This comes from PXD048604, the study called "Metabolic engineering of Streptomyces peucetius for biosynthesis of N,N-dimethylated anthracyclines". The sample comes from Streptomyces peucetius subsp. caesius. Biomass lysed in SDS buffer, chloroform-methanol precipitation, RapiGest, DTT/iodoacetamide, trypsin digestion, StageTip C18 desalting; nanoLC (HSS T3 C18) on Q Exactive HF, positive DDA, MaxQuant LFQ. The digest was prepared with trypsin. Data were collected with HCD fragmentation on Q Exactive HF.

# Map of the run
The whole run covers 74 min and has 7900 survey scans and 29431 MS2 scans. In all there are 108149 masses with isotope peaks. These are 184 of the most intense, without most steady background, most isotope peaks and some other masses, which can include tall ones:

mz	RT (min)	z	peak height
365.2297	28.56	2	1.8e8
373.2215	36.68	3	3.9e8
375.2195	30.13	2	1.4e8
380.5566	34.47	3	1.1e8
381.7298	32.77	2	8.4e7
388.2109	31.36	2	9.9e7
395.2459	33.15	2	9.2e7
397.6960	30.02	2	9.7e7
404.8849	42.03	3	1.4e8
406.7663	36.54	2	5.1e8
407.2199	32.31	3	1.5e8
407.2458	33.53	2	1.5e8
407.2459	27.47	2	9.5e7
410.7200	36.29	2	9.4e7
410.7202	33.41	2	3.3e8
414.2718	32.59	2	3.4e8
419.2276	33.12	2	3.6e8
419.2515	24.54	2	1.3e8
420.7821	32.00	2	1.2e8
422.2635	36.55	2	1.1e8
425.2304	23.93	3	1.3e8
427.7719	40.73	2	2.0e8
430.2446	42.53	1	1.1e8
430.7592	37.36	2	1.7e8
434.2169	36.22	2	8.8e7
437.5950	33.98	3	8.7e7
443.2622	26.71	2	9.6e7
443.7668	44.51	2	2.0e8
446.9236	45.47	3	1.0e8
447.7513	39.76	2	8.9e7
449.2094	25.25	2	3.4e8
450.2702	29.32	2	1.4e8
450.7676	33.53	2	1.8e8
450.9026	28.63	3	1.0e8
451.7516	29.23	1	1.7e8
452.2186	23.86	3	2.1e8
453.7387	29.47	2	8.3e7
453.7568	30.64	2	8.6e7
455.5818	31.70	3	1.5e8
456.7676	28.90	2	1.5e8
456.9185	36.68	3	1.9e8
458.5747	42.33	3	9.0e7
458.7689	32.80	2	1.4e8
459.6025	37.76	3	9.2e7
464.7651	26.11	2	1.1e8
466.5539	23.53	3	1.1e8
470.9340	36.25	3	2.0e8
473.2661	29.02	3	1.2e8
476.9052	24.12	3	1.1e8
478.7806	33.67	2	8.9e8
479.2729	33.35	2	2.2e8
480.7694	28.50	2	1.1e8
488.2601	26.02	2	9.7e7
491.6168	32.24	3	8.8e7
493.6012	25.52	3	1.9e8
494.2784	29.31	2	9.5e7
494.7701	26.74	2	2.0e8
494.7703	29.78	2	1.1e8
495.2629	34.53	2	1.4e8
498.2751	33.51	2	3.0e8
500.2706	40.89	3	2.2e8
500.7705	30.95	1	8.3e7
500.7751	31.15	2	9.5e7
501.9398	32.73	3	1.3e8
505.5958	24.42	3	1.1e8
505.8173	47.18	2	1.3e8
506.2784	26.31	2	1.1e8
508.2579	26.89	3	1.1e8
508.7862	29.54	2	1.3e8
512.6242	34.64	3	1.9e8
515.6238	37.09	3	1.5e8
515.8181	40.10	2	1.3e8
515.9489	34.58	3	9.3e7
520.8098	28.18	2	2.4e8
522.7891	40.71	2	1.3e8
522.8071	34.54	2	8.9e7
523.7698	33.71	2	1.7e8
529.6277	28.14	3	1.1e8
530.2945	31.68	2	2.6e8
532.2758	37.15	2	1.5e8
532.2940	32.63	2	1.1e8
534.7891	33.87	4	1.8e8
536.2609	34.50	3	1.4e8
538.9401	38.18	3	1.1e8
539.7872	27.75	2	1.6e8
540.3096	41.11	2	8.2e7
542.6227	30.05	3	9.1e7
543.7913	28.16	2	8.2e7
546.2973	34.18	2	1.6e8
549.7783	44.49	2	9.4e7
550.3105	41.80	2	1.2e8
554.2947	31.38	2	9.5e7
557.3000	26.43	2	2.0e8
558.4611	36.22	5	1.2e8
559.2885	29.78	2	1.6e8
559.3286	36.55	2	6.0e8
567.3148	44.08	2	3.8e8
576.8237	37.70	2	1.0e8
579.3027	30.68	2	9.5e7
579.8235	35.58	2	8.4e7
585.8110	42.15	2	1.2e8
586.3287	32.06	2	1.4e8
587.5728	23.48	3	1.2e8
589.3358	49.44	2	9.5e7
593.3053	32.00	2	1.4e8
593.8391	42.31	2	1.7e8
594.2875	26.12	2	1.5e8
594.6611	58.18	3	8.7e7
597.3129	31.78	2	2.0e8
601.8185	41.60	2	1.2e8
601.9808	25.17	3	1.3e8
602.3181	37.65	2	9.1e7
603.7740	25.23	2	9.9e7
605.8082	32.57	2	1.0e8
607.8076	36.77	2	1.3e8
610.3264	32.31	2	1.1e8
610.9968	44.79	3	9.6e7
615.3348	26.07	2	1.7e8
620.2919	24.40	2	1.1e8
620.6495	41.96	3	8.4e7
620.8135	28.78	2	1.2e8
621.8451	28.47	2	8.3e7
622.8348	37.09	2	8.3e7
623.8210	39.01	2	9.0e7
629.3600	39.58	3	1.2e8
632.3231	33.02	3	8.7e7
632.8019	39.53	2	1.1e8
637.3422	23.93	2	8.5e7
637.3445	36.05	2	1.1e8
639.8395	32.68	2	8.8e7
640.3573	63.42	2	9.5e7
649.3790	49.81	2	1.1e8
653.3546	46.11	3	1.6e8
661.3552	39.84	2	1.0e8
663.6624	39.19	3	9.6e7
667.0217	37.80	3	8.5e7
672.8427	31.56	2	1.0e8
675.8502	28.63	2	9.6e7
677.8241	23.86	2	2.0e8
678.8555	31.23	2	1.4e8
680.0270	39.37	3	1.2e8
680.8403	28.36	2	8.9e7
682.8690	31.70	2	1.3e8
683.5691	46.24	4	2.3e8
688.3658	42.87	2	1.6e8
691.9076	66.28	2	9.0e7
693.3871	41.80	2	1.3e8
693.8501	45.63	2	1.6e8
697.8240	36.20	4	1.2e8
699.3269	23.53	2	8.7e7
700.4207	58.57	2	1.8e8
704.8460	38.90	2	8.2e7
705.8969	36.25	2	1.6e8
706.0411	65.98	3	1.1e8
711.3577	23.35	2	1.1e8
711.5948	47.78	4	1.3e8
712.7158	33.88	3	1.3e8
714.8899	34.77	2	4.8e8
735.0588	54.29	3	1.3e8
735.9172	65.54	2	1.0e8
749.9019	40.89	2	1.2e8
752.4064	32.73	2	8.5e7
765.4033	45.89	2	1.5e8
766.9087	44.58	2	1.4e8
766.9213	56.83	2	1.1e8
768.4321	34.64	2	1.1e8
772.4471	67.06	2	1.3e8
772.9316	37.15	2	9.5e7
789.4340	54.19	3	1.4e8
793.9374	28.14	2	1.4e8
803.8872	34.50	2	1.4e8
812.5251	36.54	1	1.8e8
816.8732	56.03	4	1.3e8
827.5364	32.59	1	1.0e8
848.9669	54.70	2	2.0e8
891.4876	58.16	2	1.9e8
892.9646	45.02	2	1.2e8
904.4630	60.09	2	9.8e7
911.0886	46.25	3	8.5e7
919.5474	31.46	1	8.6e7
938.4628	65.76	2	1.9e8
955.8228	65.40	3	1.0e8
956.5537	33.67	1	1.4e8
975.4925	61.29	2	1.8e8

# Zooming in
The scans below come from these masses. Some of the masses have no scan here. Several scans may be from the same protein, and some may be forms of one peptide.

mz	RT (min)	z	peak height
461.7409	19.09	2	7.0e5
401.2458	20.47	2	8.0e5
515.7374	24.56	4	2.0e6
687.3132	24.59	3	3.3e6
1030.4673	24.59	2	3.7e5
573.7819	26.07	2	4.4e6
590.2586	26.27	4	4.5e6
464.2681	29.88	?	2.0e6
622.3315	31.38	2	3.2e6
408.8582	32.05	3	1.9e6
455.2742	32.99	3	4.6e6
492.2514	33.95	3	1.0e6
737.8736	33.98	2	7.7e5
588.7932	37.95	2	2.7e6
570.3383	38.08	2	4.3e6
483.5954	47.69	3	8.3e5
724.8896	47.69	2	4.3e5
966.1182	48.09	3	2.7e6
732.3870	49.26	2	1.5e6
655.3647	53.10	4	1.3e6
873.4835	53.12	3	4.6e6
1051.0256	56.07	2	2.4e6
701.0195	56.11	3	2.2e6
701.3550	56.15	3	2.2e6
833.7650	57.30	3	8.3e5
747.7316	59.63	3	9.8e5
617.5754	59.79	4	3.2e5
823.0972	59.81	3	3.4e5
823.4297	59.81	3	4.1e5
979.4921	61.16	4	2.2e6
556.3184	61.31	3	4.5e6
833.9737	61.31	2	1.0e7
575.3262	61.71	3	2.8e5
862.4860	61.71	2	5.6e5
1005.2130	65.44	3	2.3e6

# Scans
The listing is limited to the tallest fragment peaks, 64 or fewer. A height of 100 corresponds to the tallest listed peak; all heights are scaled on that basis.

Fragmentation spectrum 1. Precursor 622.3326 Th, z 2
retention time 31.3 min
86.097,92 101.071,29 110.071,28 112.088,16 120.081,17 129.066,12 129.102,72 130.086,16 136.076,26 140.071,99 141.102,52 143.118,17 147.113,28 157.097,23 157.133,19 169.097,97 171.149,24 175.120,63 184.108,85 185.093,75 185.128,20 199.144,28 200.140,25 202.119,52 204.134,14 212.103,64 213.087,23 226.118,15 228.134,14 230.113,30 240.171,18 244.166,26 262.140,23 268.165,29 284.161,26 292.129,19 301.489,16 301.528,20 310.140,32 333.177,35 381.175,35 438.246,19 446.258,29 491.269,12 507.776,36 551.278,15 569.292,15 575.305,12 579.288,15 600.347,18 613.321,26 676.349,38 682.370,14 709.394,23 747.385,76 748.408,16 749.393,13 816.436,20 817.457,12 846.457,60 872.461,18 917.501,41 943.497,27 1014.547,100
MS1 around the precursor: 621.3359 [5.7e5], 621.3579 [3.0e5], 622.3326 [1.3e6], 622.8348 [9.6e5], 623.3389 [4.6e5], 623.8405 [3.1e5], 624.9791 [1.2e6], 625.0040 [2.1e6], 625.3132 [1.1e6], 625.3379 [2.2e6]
Fragment matches:
147.113 y1
262.140 y2
333.177 y3
446.258 y4
575.305 y5
676.349 y6
747.385 y7
846.457 y8
917.501 y9
1014.547 y10
507.776 y10++
230.113 b2
129.102 y1-H2O
130.086 y1-NH3
212.103 b2-H2O
213.087 b2-NH3
310.140 b3-NH3
381.175 b4-NH3
551.278 b6-NH3
101.071 a1
202.119 a2
613.321 p-H2O++
141.102 internal-PA-CO
157.133 internal-IA-CO
169.097 internal-PA
185.128 internal-IA
268.165 internal-PAV
569.292 internal-PAVATE
86.097 imm L/I
Putative IDs:
* QTPAVATEIADK (0.99)
From: Beta-ketoacyl-[acyl-carrier-protein] synthase III (fabH, A0ABY6I4M9)

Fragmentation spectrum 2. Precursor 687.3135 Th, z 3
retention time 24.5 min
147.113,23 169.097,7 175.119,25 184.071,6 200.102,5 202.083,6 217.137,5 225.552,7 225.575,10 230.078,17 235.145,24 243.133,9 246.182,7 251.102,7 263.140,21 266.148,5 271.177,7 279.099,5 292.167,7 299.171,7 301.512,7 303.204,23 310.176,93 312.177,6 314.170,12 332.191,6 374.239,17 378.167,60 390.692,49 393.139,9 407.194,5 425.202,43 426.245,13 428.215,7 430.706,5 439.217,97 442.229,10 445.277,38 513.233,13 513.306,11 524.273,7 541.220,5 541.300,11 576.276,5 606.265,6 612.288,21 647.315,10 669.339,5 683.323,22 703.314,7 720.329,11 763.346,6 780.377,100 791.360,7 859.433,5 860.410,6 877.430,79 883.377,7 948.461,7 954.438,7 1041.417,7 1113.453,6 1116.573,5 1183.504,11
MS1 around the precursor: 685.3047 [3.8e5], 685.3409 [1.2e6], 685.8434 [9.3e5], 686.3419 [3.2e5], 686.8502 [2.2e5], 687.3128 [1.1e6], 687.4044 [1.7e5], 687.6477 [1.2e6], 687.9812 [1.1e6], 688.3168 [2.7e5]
Fragment matches:
175.119 y1
312.177 y2
612.288 y5
683.323 y6
780.377 y7
390.692 y7++
877.430 y8
439.217 y8++
948.461 y9
230.078 b2
393.139 b3
1183.504 b12
763.346 y7-NH3
860.410 y8-NH3
430.706 y8-NH3++
202.083 a2
169.097 internal-AP
200.102 internal-GAA
251.102 internal-DY-CO
266.148 internal-APP
279.099 internal-DY
606.265 internal-PAGENH
Putative IDs:
* NDYGSKDFGGAAPPAGENHR (0.99)

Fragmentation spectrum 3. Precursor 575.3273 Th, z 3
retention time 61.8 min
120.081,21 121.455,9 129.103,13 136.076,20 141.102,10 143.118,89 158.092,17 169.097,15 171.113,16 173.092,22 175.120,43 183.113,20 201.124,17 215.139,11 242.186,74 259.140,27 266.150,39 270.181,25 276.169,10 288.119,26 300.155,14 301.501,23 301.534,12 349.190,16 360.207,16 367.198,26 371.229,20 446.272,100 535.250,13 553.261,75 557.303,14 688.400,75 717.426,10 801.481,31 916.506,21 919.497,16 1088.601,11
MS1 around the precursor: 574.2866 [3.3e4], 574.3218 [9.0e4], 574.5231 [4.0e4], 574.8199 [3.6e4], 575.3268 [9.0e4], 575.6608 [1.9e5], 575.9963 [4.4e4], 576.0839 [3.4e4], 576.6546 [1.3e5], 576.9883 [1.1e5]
Fragment matches:
175.120 y1
276.169 y2
446.272 y4
688.400 y6
801.481 y7
916.506 y8
1088.601 y10
171.113 b1
270.181 b2
371.229 b3
158.092 y1-NH3
259.140 y2-NH3
557.303 y5-H2O
143.118 a1
242.186 a2
141.102 internal-PA-CO
169.097 internal-PA
173.092 internal-AT
183.113 internal-VT-H2O
201.124 internal-VT
215.139 internal-IT
266.150 internal-PPA
288.119 internal-TAD
300.155 internal-ADL
367.198 internal-TPPA
553.261 internal-PPATAD
Putative IDs:
* (+57.02)-LVTPPATADLLEGITR (0.90)

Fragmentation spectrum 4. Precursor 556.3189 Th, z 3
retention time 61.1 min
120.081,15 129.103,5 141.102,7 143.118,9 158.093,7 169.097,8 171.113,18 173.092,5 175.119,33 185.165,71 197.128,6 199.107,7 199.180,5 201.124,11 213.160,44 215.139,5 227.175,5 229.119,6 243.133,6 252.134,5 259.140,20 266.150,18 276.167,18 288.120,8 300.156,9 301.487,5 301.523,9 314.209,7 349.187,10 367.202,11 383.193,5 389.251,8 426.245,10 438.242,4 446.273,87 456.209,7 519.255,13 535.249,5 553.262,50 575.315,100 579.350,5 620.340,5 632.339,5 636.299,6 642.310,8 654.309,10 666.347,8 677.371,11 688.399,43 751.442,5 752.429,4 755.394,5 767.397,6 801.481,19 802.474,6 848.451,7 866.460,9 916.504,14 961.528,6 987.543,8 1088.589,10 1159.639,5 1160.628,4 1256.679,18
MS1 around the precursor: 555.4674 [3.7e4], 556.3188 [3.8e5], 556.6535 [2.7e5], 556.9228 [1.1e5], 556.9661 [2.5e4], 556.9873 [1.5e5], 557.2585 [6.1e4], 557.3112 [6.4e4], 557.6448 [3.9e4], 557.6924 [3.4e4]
Against scan 3, this peptide measures about 57.03 Da lighter. Recurring here: scan 3's y1, y2, y4, y6, y7, y8 and y10. Moved by the same mass: that scan's b2 to 213.160, b3 to 314.209.
Fragment matches:
175.119 y1
276.167 y2
389.251 y3
446.273 y4
575.315 y5
688.399 y6
801.481 y7
916.504 y8
987.543 y9
1088.589 y10
1159.639 y11
1256.679 y12
677.371 y13++
213.160 b2
314.209 b3
579.350 b6
751.442 b8
866.460 b9
158.093 y1-NH3
259.140 y2-NH3
620.340 y12-NH3++
848.451 b9-H2O
961.528 b10-H2O
185.165 a2
141.102 internal-PA-CO
143.118 internal-GI-CO
169.097 internal-PA
171.113 internal-GI
173.092 internal-AT
197.128 internal-IT-H2O
199.107 internal-TP
199.180 internal-LL-CO
201.124 internal-VT
215.139 internal-IT
227.175 internal-LL
229.119 internal-DL
243.133 internal-LE
266.150 internal-PPA
288.120 internal-TAD
300.156 internal-ADL
456.209 internal-PATAD
553.262 internal-PPATAD
Putative IDs:
* LVTPPATADLLEGITR (0.99)

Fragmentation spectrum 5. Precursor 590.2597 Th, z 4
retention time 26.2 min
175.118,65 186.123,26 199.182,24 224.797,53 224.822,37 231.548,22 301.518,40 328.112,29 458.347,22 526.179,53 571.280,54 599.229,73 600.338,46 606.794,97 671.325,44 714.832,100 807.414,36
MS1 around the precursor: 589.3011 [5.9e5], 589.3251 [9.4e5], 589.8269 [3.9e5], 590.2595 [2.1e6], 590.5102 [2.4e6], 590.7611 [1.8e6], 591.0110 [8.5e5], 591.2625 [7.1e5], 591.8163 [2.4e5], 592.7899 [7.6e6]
Fragment matches: none
Putative IDs: unidentified

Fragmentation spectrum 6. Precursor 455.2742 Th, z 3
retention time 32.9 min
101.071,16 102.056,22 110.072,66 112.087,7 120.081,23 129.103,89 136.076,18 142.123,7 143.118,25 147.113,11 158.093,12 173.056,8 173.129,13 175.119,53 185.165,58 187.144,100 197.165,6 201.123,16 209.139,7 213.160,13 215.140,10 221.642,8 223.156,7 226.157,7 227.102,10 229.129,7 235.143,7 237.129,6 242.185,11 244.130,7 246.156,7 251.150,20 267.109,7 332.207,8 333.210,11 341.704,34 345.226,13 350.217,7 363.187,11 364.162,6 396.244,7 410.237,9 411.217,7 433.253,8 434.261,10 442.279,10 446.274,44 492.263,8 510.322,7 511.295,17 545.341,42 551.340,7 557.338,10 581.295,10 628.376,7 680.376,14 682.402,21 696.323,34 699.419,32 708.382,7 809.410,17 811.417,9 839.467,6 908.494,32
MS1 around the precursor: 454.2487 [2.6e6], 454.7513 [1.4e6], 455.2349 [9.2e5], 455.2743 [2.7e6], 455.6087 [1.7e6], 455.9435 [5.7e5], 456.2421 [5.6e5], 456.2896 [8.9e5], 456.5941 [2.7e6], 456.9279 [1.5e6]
Fragment matches:
175.119 y1
246.156 y2
345.226 y3
446.274 y4
545.341 y5
908.494 y8
511.295 y9++
215.140 b2
341.704 b6++
410.237 b7++
158.093 y1-NH3
229.129 y2-NH3
187.144 a2
682.402 p++
173.129 internal-VT-CO
201.123 internal-VT
227.102 internal-PE
242.185 internal-LK
267.109 internal-EH
364.162 internal-PEH
102.056 imm E
110.072 imm H
112.087 imm R-NH3
Putative IDs:
* TLKLPEHVTVAR (0.99)
From: Beta-ketoacyl-[acyl-carrier-protein] synthase III (fabH, A0ABY6I4M9)

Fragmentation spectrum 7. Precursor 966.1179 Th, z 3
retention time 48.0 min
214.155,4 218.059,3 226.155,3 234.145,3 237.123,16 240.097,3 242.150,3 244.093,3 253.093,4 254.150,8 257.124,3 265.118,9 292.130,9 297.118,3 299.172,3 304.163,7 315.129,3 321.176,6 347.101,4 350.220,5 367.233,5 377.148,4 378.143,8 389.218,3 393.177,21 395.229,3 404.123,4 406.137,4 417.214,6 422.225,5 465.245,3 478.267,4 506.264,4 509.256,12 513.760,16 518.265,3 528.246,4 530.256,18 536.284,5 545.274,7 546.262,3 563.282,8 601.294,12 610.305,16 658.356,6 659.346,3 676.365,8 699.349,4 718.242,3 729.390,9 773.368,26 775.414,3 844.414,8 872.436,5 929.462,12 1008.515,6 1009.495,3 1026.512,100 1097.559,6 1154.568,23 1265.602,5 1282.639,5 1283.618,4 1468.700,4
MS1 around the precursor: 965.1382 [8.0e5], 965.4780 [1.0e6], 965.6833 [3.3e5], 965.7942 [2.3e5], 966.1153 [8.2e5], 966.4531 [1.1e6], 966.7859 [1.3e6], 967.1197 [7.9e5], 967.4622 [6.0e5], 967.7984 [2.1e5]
Fragment matches:
234.145 y2
321.176 y3
422.225 y4
509.256 y5
610.305 y6
773.368 y7
872.436 y8
929.462 y9
1026.512 y10
513.760 y10++
1097.559 y11
1154.568 y12
1282.639 y13
1468.700 y15
265.118 b2
393.177 b3
506.264 b4
563.282 b5
676.365 b6
1009.495 y10-NH3
1265.602 y13-NH3
545.274 b5-H2O
546.262 b5-NH3
658.356 b6-H2O
659.346 b6-NH3
1008.515 b9-NH3
237.123 a2
478.267 a4
214.155 internal-QI-CO
218.059 internal-GC(+57.02)
242.150 internal-QI
244.093 internal-GEG
254.150 internal-PGV
257.124 internal-QGA
292.130 internal-YQ
297.118 internal-GEQ-H2O
299.172 internal-QIG
315.129 internal-GEQ
347.101 internal-EGC(+57.02)
404.123 internal-GEGC(+57.02)
417.214 internal-PGVY
518.265 internal-PGVYT
Putative IDs:
* TYQIGIVSYGEGC(+57.02)GEQGAPGVYTSTSSK (0.99)

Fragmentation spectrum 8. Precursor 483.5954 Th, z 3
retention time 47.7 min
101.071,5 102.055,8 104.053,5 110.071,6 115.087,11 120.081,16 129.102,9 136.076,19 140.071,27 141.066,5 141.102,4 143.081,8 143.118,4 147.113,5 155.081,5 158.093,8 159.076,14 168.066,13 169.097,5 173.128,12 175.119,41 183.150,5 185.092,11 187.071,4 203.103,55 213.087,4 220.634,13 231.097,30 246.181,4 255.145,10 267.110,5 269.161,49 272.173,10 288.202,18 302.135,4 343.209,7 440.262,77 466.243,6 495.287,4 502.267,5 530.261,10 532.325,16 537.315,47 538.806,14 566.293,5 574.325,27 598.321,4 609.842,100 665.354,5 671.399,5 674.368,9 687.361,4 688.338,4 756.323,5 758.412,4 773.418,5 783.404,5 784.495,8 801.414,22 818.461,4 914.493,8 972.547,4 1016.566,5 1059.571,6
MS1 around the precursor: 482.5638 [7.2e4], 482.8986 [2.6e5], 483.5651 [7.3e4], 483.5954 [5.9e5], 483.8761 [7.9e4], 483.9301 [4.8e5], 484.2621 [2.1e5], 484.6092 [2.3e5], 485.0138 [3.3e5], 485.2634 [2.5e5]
Fragment matches:
175.119 y1
532.325 y4
495.287 y8++
538.806 y9++
574.325 y10++
609.842 y11++
674.368 y12++
231.097 b2
302.135 b3
158.093 y1-NH3
671.399 y5-NH3
972.547 y8-NH3
1059.571 y9-NH3
665.354 y12-H2O++
213.087 b2-H2O
203.103 a2
115.087 internal-AA-CO
141.066 internal-AS-H2O
143.081 internal-AA
159.076 internal-AS
102.055 imm E
104.053 imm M
120.081 imm F
Putative IDs:
* TEAASGMLRPLFR (0.99)

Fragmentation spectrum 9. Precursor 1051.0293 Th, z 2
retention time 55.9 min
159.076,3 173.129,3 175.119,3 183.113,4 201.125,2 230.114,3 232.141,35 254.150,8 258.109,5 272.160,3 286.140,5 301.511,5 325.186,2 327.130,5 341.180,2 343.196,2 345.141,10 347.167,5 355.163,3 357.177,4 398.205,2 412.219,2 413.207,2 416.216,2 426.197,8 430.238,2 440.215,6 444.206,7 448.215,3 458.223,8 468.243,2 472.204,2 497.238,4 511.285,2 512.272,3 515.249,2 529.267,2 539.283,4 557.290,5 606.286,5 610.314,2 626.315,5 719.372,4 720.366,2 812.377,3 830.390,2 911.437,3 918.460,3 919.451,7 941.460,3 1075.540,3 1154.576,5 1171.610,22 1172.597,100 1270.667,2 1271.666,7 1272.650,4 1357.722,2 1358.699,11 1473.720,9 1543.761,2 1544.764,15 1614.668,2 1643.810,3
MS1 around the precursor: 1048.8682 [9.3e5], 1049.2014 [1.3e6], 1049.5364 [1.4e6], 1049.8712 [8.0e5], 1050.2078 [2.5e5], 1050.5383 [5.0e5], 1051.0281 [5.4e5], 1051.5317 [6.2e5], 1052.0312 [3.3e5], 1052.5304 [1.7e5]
Fragment matches:
175.119 y1
232.141 y2
347.167 y3
448.215 y4
606.286 y6
719.372 y7
919.451 y9
1075.540 y11
1172.597 y12
1271.666 y13
1358.699 y14
1473.720 y15
1544.764 y16
1643.810 y17
201.125 b2
272.160 b3
343.196 b4
458.223 b5
557.290 b6
830.390 b9
529.267 y11-H2O++
1154.576 y12-H2O
183.113 b2-H2O
254.150 b3-H2O
325.186 b4-H2O
440.215 b5-H2O
539.283 b6-H2O
610.314 b7-H2O
812.377 b9-H2O
911.437 b10-H2O
173.129 a2
159.076 internal-SA
230.114 internal-SAA
258.109 internal-AAD
286.140 internal-ADV
341.180 internal-SVPG
345.141 internal-SAAD
357.177 internal-AADV
Putative IDs:
* LSAADVADSVPGVAELSATN(+0.98)GR (0.99)

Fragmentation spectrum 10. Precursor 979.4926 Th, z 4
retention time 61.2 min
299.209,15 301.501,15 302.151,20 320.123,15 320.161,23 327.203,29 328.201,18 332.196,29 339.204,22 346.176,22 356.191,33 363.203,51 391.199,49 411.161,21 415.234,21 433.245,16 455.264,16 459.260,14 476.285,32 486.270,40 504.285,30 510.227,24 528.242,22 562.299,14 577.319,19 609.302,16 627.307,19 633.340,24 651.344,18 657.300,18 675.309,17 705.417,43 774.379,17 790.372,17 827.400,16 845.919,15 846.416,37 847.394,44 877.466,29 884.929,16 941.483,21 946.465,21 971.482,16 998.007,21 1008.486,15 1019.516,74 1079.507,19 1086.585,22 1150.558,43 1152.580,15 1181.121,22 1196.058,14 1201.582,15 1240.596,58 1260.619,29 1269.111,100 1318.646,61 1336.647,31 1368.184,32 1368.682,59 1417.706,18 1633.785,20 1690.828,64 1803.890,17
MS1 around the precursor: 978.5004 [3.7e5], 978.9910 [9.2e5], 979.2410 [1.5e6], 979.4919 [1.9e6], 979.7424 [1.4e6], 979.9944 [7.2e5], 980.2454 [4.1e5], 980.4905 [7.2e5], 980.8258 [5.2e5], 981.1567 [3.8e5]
Fragment matches:
577.319 y5
705.417 y6
877.466 y8
1150.558 y11
1336.647 y12
1633.785 y15
1690.828 y16
845.919 y16++
1803.890 y17
1019.516 y19++
1240.596 y23++
827.400 y23+++
1269.111 y24++
846.416 y24+++
1318.646 y25++
1368.184 y26++
1417.706 y27++
391.199 b4
504.285 b5
651.344 b6
1008.486 b11
1079.507 b12
1260.619 y24-NH3++
486.270 b5-H2O
633.340 b6-H2O
363.203 a4
476.285 a5
302.151 internal-TAF-H2O
320.123 internal-FGD
320.161 internal-TAF
327.203 internal-GAVV
332.196 internal-AFL
433.245 internal-TAFL
1368.682 y26++ M+1
Putative IDs:
* ATAFLFGDGAGAVVVGPSEEPHIGPTVWGSEGDKSETIK with an M+2 precursor (0.90)
From: Beta-ketoacyl-[acyl-carrier-protein] synthase III (fabH, A0ABY6I4M9)

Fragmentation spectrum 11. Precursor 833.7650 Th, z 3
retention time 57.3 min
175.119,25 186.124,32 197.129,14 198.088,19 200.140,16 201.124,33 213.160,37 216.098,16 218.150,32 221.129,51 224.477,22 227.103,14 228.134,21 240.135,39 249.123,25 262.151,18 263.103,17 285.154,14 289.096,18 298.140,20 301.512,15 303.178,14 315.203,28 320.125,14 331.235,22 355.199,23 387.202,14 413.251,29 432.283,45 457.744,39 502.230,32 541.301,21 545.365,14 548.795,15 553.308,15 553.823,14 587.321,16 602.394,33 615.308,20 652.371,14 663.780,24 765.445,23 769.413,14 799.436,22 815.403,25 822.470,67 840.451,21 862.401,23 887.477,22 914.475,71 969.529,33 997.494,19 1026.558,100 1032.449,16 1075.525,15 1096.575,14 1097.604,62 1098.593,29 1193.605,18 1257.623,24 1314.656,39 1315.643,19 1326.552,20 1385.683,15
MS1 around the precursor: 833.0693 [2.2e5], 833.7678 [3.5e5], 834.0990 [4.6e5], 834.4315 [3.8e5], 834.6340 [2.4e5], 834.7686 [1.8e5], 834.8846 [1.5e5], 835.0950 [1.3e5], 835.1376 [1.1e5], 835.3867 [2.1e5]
Fragment matches:
218.150 y2
331.235 y3
432.283 y4
545.365 y5
602.394 y6
765.445 y7
822.470 y8
969.529 y9
1026.558 y10
1097.604 y11
1257.623 y12
1314.656 y13
1385.683 y14
228.134 b3
285.154 b4
413.251 b5
652.371 b8
799.436 b9
914.475 b10
457.744 b10++
201.124 y2-NH3
1096.575 b12-H2O
548.795 b12-H2O++
200.140 a3
186.124 internal-GK
198.088 internal-SAG-H2O
216.098 internal-SAG
240.135 internal-PAA
263.103 internal-FD
289.096 internal-AGC(+57.02)
387.202 internal-PAAF
502.230 internal-PAAFD
Putative IDs:
* VGAGKPAAFDISAGC(+57.02)AGFGYGLTLAK (0.99)
From: Beta-ketoacyl-[acyl-carrier-protein] synthase III (fabH, A0ABY6I4M9)

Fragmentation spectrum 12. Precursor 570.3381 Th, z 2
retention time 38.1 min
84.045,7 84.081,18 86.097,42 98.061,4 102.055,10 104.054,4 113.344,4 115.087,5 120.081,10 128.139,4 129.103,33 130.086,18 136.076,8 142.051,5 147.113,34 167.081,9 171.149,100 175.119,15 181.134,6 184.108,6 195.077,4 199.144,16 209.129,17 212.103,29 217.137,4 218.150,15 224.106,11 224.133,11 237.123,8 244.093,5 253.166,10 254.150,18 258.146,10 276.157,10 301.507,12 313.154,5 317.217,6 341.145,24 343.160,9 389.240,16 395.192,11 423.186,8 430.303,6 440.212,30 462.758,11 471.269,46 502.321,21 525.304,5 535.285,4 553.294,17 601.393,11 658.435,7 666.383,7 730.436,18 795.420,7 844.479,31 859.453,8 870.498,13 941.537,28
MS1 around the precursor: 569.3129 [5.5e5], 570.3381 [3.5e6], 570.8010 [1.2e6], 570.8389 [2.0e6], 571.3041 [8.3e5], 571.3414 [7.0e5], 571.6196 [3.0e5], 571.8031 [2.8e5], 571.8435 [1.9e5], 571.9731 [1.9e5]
Fragment matches:
147.113 y1
276.157 y2
389.240 y3
502.321 y4
601.393 y5
730.436 y6
844.479 y7
941.537 y8
471.269 y8++
199.144 b2
129.103 y1-H2O
130.086 y1-NH3
258.146 y2-H2O
462.758 y8-NH3++
181.134 b2-H2O
171.149 a2
184.108 internal-PN-CO
212.103 internal-PN
244.093 internal-NE
341.145 internal-PNE
343.160 internal-NEV
440.212 internal-VPNE
666.383 internal-PNEVIL
84.045 imm E-H2O
84.081 imm K-NH3
86.097 imm L/I
102.055 imm E
Putative IDs:
* VVPNEVILEK (0.99)
From: Beta-ketoacyl-[acyl-carrier-protein] synthase III (fabH, A0ABY6I4M9)

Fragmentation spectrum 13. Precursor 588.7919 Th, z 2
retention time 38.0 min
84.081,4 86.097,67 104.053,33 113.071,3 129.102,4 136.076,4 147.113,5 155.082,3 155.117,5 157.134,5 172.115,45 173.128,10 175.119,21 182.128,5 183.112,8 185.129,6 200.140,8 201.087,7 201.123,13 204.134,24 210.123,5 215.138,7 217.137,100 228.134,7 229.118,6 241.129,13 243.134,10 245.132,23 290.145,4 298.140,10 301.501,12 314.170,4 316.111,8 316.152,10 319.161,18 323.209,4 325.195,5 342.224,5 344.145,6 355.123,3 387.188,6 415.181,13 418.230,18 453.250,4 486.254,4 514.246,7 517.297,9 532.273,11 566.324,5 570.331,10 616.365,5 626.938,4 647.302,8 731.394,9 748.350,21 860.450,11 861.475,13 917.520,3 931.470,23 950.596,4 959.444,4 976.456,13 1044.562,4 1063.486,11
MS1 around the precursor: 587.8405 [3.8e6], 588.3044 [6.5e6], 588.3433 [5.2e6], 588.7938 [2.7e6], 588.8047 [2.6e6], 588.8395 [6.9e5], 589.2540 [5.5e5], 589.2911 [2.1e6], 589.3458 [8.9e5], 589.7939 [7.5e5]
Fragment matches:
175.119 y1
290.145 y2
532.273 y4
647.302 y5
748.350 y6
976.456 y8
1063.486 y9
201.123 b2
316.152 b3
959.444 y8-NH3
183.112 b2-H2O
298.140 b3-H2O
173.128 a2
86.097 imm L/I
Putative IDs:
* LSDLTDLEDR (0.99)
From: Beta-ketoacyl-[acyl-carrier-protein] synthase III (fabH, A0ABY6I4M9)
Another precursor seems to contribute: MLAEDVVVDGK (2+, m/z 588.30): y1 147.113, y2 204.134, b2 245.132, y3 319.161, y4 418.230, y5 517.297, y6 616.365, y7 731.394, y9 931.470, y10 1044.562

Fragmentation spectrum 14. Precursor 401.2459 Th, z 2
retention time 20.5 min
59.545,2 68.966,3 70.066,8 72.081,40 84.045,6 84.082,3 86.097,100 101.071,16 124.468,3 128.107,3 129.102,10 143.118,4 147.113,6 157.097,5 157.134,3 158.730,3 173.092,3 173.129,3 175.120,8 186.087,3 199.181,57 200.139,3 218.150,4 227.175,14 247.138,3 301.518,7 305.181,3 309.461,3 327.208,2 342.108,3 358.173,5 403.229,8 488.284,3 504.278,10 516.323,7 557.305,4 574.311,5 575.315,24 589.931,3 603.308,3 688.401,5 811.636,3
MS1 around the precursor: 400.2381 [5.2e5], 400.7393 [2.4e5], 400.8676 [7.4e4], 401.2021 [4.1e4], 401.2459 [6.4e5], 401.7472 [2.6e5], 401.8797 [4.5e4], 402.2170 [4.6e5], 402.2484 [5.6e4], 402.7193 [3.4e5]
Fragment matches:
147.113 y1
218.150 y2
403.229 y4
504.278 y5
575.315 y6
688.401 y7
227.175 b2
129.102 y1-H2O
200.139 y2-H2O
557.305 y6-H2O
199.181 a2
173.092 internal-AT
186.087 internal-GQ
358.173 internal-ATGQ
84.045 imm Q-NH3
84.082 imm K-NH3
86.097 imm L/I
101.071 imm Q
Putative IDs:
* LLATGQAK (0.95)
From: Beta-ketoacyl-[acyl-carrier-protein] synthase III (fabH, A0ABY6I4M9)

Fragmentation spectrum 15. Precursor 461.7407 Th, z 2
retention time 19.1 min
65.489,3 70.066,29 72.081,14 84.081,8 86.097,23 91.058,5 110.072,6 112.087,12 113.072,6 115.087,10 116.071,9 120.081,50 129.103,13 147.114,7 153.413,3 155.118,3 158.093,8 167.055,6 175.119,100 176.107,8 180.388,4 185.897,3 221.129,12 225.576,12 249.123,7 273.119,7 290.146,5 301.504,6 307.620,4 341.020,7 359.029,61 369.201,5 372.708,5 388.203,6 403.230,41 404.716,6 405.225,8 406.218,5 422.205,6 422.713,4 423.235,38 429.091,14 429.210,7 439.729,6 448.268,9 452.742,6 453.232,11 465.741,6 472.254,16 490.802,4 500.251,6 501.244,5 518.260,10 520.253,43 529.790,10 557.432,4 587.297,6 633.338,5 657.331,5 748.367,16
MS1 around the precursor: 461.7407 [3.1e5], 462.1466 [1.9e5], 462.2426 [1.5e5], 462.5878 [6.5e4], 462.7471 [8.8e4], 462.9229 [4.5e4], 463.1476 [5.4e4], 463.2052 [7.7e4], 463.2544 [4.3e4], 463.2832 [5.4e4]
Fragment matches: none
Putative IDs: none found

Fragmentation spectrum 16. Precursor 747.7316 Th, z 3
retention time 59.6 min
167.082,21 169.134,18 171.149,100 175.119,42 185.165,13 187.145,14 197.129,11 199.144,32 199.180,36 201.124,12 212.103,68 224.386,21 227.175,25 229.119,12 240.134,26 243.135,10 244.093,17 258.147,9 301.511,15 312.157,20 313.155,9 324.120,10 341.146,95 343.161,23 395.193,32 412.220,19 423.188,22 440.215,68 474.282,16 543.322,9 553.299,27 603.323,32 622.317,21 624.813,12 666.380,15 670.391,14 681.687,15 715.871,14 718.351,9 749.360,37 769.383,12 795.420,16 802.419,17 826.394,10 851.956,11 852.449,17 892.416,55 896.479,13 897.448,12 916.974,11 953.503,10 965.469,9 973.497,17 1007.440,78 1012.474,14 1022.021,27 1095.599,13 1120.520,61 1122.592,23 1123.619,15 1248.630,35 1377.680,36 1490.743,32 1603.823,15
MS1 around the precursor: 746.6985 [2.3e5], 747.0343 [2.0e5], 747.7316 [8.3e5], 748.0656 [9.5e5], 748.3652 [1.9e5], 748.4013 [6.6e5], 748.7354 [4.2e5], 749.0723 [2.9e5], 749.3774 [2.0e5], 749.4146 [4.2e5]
Against scan 12, this peptide measures about 1101.51 Da heavier. The peaks in common include that scan's b2. Moved by the same mass, divided by the ion's charge: scan 12's y1 to 1248.630 (y10 here), y3 to 1490.743 (y12 here), y4 to 1603.823 (y13 here), y8++ to 1022.021 (y17++ here).
Fragment matches:
175.119 y1
474.282 y3
603.323 y4
718.351 y5
892.416 y7
1007.440 y8
1120.520 y9
1248.630 y10
624.813 y10++
1490.743 y12
1603.823 y13
802.419 y13++
851.956 y14++
973.497 y16++
1022.021 y17++
681.687 y17+++
199.144 b2
666.380 b12-H2O++
171.149 a2
169.134 internal-VP-CO
197.129 internal-VP
199.180 internal-IL-CO
201.124 internal-EV-CO
212.103 internal-PN
227.175 internal-IL
229.119 internal-EV
243.135 internal-LE
244.093 internal-NE
341.146 internal-PNE
343.161 internal-NEV
440.215 internal-VPNE
553.299 internal-PNEVI
Putative IDs:
* VVPNEVILEKIDSSDEWIR (0.99)
From: Beta-ketoacyl-[acyl-carrier-protein] synthase III (fabH, A0ABY6I4M9)

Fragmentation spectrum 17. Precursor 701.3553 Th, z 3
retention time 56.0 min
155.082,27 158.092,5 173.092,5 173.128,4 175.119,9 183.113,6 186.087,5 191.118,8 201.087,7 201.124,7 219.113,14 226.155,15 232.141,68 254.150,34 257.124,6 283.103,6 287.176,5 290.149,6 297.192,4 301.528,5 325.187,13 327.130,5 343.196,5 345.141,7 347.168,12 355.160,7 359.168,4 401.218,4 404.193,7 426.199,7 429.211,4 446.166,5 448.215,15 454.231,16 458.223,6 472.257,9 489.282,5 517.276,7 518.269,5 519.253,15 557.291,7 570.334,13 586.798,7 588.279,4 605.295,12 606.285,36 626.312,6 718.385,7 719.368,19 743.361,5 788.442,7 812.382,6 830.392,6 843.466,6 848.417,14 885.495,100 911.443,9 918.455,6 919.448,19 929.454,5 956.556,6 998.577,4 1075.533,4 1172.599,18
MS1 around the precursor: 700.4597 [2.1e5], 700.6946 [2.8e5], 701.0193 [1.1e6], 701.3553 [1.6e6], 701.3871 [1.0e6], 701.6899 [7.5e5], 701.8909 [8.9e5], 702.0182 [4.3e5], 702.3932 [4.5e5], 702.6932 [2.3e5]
Fragment matches:
175.119 y1
232.141 y2
347.168 y3
448.215 y4
519.253 y5
606.285 y6
719.368 y7
848.417 y8
919.448 y9
1075.533 y11
1172.599 y12
586.798 y12++
201.124 b2
343.196 b4
458.223 b5
557.291 b6
743.361 b8
830.392 b9
929.454 b10
158.092 y1-NH3
588.279 y6-H2O
183.113 b2-H2O
254.150 b3-H2O
325.187 b4-H2O
812.382 b9-H2O
911.443 b10-H2O
173.128 a2
155.082 internal-PG
173.092 internal-AT
201.087 internal-AE
345.141 internal-SAAD
454.231 internal-PGVAE
Putative IDs:
* LSAADVADSVPGVAELSATN(+0.98)GR with an M+1 precursor (0.90)

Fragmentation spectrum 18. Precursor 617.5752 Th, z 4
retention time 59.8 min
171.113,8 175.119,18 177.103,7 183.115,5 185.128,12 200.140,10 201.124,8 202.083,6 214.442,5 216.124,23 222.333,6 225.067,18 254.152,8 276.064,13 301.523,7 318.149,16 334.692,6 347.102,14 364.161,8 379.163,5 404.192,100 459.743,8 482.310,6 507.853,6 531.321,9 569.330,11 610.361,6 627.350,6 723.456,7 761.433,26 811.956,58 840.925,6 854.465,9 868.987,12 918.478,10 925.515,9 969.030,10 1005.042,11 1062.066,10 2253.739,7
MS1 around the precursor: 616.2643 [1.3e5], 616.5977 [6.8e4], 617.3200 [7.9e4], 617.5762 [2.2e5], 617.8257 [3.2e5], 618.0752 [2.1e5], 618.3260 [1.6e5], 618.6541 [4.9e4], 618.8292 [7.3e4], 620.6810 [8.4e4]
Fragment matches:
175.119 y1
531.321 y5
334.692 y6++
569.330 y10++
761.433 y14++
811.956 y15++
925.515 y17++
969.030 y18++
1062.066 y20++
185.128 b2
347.102 internal-AC(+57.02)D
Putative IDs:
* LAC(+57.02)DASNITGLVDRLEAHGLVSR (0.90)

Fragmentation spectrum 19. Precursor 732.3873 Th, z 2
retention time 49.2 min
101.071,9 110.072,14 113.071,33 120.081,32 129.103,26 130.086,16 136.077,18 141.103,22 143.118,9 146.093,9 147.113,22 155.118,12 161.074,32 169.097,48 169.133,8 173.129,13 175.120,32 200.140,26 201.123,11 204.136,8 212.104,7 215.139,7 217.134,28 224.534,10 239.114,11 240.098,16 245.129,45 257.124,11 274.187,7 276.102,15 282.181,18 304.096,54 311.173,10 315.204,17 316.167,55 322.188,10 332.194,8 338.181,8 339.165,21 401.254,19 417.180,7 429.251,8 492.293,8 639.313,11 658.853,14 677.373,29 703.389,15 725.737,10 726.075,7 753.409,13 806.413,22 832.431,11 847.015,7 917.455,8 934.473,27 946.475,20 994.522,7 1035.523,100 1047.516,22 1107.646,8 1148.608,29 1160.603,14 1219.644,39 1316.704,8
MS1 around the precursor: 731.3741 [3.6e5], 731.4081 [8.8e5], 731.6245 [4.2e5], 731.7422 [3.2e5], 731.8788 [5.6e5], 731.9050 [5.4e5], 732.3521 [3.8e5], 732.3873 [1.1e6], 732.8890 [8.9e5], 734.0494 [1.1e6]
Fragment matches:
175.120 y1
322.188 y2
492.293 y4
677.373 y6
806.413 y7
934.473 y8
1035.523 y9
1148.608 y10
1219.644 y11
1316.704 y12
658.853 y12++
245.129 b2
316.167 b3
429.251 b4
917.455 y8-NH3
217.134 a2
401.254 a4
141.103 internal-PA-CO
169.097 internal-PA
215.139 internal-IT
257.124 internal-GQA
282.181 internal-PAI
101.071 imm Q
120.081 imm F
Putative IDs:
* FPAITQEGQAVFR (0.99)
From: Beta-ketoacyl-[acyl-carrier-protein] synthase III (fabH, A0ABY6I4M9)

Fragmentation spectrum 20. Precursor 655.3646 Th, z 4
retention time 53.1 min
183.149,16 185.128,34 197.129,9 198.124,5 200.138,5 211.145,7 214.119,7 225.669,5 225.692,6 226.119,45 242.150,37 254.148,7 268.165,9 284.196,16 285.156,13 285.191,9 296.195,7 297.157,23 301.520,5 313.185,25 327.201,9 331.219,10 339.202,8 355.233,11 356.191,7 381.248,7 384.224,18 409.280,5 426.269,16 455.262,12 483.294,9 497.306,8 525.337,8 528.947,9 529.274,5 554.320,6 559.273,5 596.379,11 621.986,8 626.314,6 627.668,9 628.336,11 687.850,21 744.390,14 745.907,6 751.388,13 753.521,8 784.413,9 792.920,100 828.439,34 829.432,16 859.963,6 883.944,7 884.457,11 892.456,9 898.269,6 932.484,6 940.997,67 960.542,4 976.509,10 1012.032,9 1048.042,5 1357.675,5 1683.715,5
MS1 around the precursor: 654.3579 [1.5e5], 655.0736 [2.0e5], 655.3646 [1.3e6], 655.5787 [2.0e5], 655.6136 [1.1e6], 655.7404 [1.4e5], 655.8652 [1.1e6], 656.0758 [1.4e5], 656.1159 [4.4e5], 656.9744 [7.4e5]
Fragment matches:
331.219 y2
687.850 y12++
744.390 y13++
792.920 y14++
528.947 y14+++
828.439 y15++
892.456 y16++
940.997 y17++
627.668 y17+++
976.509 y18++
1012.032 y19++
185.128 b2
284.196 b3
355.233 b4
426.269 b5
525.337 b6
596.379 b7
1357.675 y12-NH3
784.413 y14-NH3++
883.944 y16-NH3++
932.484 y17-NH3++
183.149 internal-PL-CO
198.124 internal-PQ-CO
211.145 internal-PL
214.119 internal-AAA
226.119 internal-PQ
242.150 internal-VAA
297.157 internal-APQ
313.185 internal-AAVA
626.314 internal-PLSQAE
Putative IDs:
* ALVAAVAAAPQAPLSQAEILSGEERR (0.99)

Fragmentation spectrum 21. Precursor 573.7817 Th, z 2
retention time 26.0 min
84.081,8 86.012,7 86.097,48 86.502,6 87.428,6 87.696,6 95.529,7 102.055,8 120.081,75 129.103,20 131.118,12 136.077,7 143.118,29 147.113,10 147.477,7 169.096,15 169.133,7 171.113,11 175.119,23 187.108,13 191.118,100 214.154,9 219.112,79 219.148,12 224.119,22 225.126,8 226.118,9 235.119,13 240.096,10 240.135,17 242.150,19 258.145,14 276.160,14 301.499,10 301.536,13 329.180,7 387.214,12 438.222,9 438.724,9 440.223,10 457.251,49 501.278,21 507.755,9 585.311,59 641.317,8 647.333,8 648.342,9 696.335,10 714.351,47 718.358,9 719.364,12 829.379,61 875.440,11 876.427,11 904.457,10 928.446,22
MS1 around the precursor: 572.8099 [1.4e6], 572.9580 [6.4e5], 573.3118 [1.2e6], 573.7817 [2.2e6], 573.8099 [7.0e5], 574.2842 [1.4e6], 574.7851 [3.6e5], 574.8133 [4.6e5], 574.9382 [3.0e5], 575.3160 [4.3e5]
Fragment matches:
175.119 y1
457.251 y4
585.311 y6
714.351 y7
829.379 y8
928.446 y9
219.112 b2
440.223 y4-NH3
696.335 y7-H2O
191.118 a2
169.096 internal-AP
226.118 internal-PQ
102.055 imm E
120.081 imm F
Putative IDs:
* AFVDEGAPQGR (0.99)
From: SPOR domain-containing protein (OGH68_17740, A0ABY6I812)

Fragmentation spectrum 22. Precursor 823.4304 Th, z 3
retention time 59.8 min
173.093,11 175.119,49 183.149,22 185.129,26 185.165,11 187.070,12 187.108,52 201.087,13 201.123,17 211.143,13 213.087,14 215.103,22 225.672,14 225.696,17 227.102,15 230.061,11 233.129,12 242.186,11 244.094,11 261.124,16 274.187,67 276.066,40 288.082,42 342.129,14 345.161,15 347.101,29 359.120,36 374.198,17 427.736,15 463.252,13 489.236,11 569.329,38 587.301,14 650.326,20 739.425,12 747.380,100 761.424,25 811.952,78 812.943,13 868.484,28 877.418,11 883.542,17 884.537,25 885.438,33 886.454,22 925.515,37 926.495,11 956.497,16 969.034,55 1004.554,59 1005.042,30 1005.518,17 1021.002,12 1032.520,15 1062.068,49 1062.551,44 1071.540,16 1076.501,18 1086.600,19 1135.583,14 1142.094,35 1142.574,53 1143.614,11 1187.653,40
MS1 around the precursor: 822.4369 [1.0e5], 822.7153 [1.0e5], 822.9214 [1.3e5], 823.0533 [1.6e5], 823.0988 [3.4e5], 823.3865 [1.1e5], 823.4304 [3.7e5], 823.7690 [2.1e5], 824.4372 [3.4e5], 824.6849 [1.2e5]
Fragment matches:
175.119 y1
739.425 y7
569.329 y10++
761.424 y14++
811.952 y15++
868.484 y16++
925.515 y17++
969.034 y18++
1004.554 y19++
1062.068 y20++
1142.094 y21++
185.129 b2
345.161 b3
347.101 internal-AC(+57.02)D
Putative IDs:
* LAC(+57.02)DASNITGLVDRLEAHGLVSR with an M+1 precursor (0.99)

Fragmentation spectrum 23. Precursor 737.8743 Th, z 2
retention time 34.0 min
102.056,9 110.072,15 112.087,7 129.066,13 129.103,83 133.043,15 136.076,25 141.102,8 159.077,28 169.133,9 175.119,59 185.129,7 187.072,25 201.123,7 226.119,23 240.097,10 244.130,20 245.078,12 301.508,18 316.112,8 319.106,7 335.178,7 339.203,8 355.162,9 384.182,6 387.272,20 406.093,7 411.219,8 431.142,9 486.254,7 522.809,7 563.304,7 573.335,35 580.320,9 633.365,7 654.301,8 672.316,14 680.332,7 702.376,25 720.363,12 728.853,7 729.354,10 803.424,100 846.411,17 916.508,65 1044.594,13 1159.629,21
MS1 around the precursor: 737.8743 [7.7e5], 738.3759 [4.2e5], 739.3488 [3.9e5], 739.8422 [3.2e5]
Fragment matches:
175.119 y1
387.272 y3
573.335 y5
702.376 y6
803.424 y7
916.508 y8
1044.594 y9
522.809 y9++
1159.629 y10
580.320 y10++
187.072 b2
316.112 b3
431.142 b4
672.316 b6
654.301 b6-H2O
159.077 a2
729.354 p-NH3++
244.130 internal-DK
245.078 internal-ED
486.254 internal-EDKL
102.056 imm E
112.087 imm R-NH3
Putative IDs:
* DAEDKLTEGELVR (0.99)
From: Putative cytochrome P450 (cyp881, Q70AR9)

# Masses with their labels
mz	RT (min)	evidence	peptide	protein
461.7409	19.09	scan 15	unlabelled	-
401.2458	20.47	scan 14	LLATGQAK	fabH
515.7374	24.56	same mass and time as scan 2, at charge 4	NDYGSKDFGGAAPPAGENHR	-
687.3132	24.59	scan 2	NDYGSKDFGGAAPPAGENHR	-
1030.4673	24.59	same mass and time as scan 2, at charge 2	NDYGSKDFGGAAPPAGENHR	-
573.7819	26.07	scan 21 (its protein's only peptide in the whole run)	AFVDEGAPQGR	SPOR domain-containing protein (A0ABY6I812) (rests on one peptide)
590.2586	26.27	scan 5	unlabelled	-
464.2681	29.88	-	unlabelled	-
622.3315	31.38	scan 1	QTPAVATEIADK	fabH
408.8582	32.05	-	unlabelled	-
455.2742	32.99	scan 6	TLKLPEHVTVAR	fabH
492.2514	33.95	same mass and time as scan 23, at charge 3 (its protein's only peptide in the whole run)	DAEDKLTEGELVR	cyp881 (rests on one peptide)
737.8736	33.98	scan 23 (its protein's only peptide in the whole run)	DAEDKLTEGELVR	cyp881 (rests on one peptide)
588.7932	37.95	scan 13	LSDLTDLEDR	fabH
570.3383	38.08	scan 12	VVPNEVILEK	fabH
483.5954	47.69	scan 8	TEAASGMLRPLFR	-
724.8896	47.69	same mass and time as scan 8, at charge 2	TEAASGMLRPLFR	-
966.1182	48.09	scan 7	TYQIGIVSYGEGC(+57.02)GEQGAPGVYTSTSSK	-
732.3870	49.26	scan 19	FPAITQEGQAVFR	fabH
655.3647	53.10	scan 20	ALVAAVAAAPQAPLSQAEILSGEERR	-
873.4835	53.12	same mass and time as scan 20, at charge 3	ALVAAVAAAPQAPLSQAEILSGEERR	-
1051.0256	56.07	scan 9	LSAADVADSVPGVAELSATN(+0.98)GR	-
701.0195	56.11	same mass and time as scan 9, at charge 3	LSAADVADSVPGVAELSATN(+0.98)GR	-
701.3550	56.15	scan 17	LSAADVADSVPGVAELSATN(+0.98)GR with an M+1 precursor	-
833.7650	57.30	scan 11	VGAGKPAAFDISAGC(+57.02)AGFGYGLTLAK	fabH
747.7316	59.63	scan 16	VVPNEVILEKIDSSDEWIR	fabH
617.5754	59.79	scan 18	LAC(+57.02)DASNITGLVDRLEAHGLVSR	-
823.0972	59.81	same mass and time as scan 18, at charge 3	LAC(+57.02)DASNITGLVDRLEAHGLVSR	-
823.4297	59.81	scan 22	LAC(+57.02)DASNITGLVDRLEAHGLVSR with an M+1 precursor	-
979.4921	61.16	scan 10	ATAFLFGDGAGAVVVGPSEEPHIGPTVWGSEGDKSETIK with an M+2 precursor	fabH
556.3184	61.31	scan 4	LVTPPATADLLEGITR	-
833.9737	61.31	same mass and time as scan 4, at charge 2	LVTPPATADLLEGITR	-
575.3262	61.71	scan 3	(+57.02)-LVTPPATADLLEGITR	-
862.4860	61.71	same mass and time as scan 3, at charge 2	(+57.02)-LVTPPATADLLEGITR	-
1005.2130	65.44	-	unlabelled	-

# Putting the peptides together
- Scans 1, 6, 10, 11, 12, 13, 14, 16 and 19: 9 peptides of Beta-ketoacyl-[acyl-carrier-protein] synthase III (fabH, A0ABY6I4M9). These scans cover residues 26-44, 96-133, 152-200, 226-238, 281-292 and 312-319 of its 343 residues.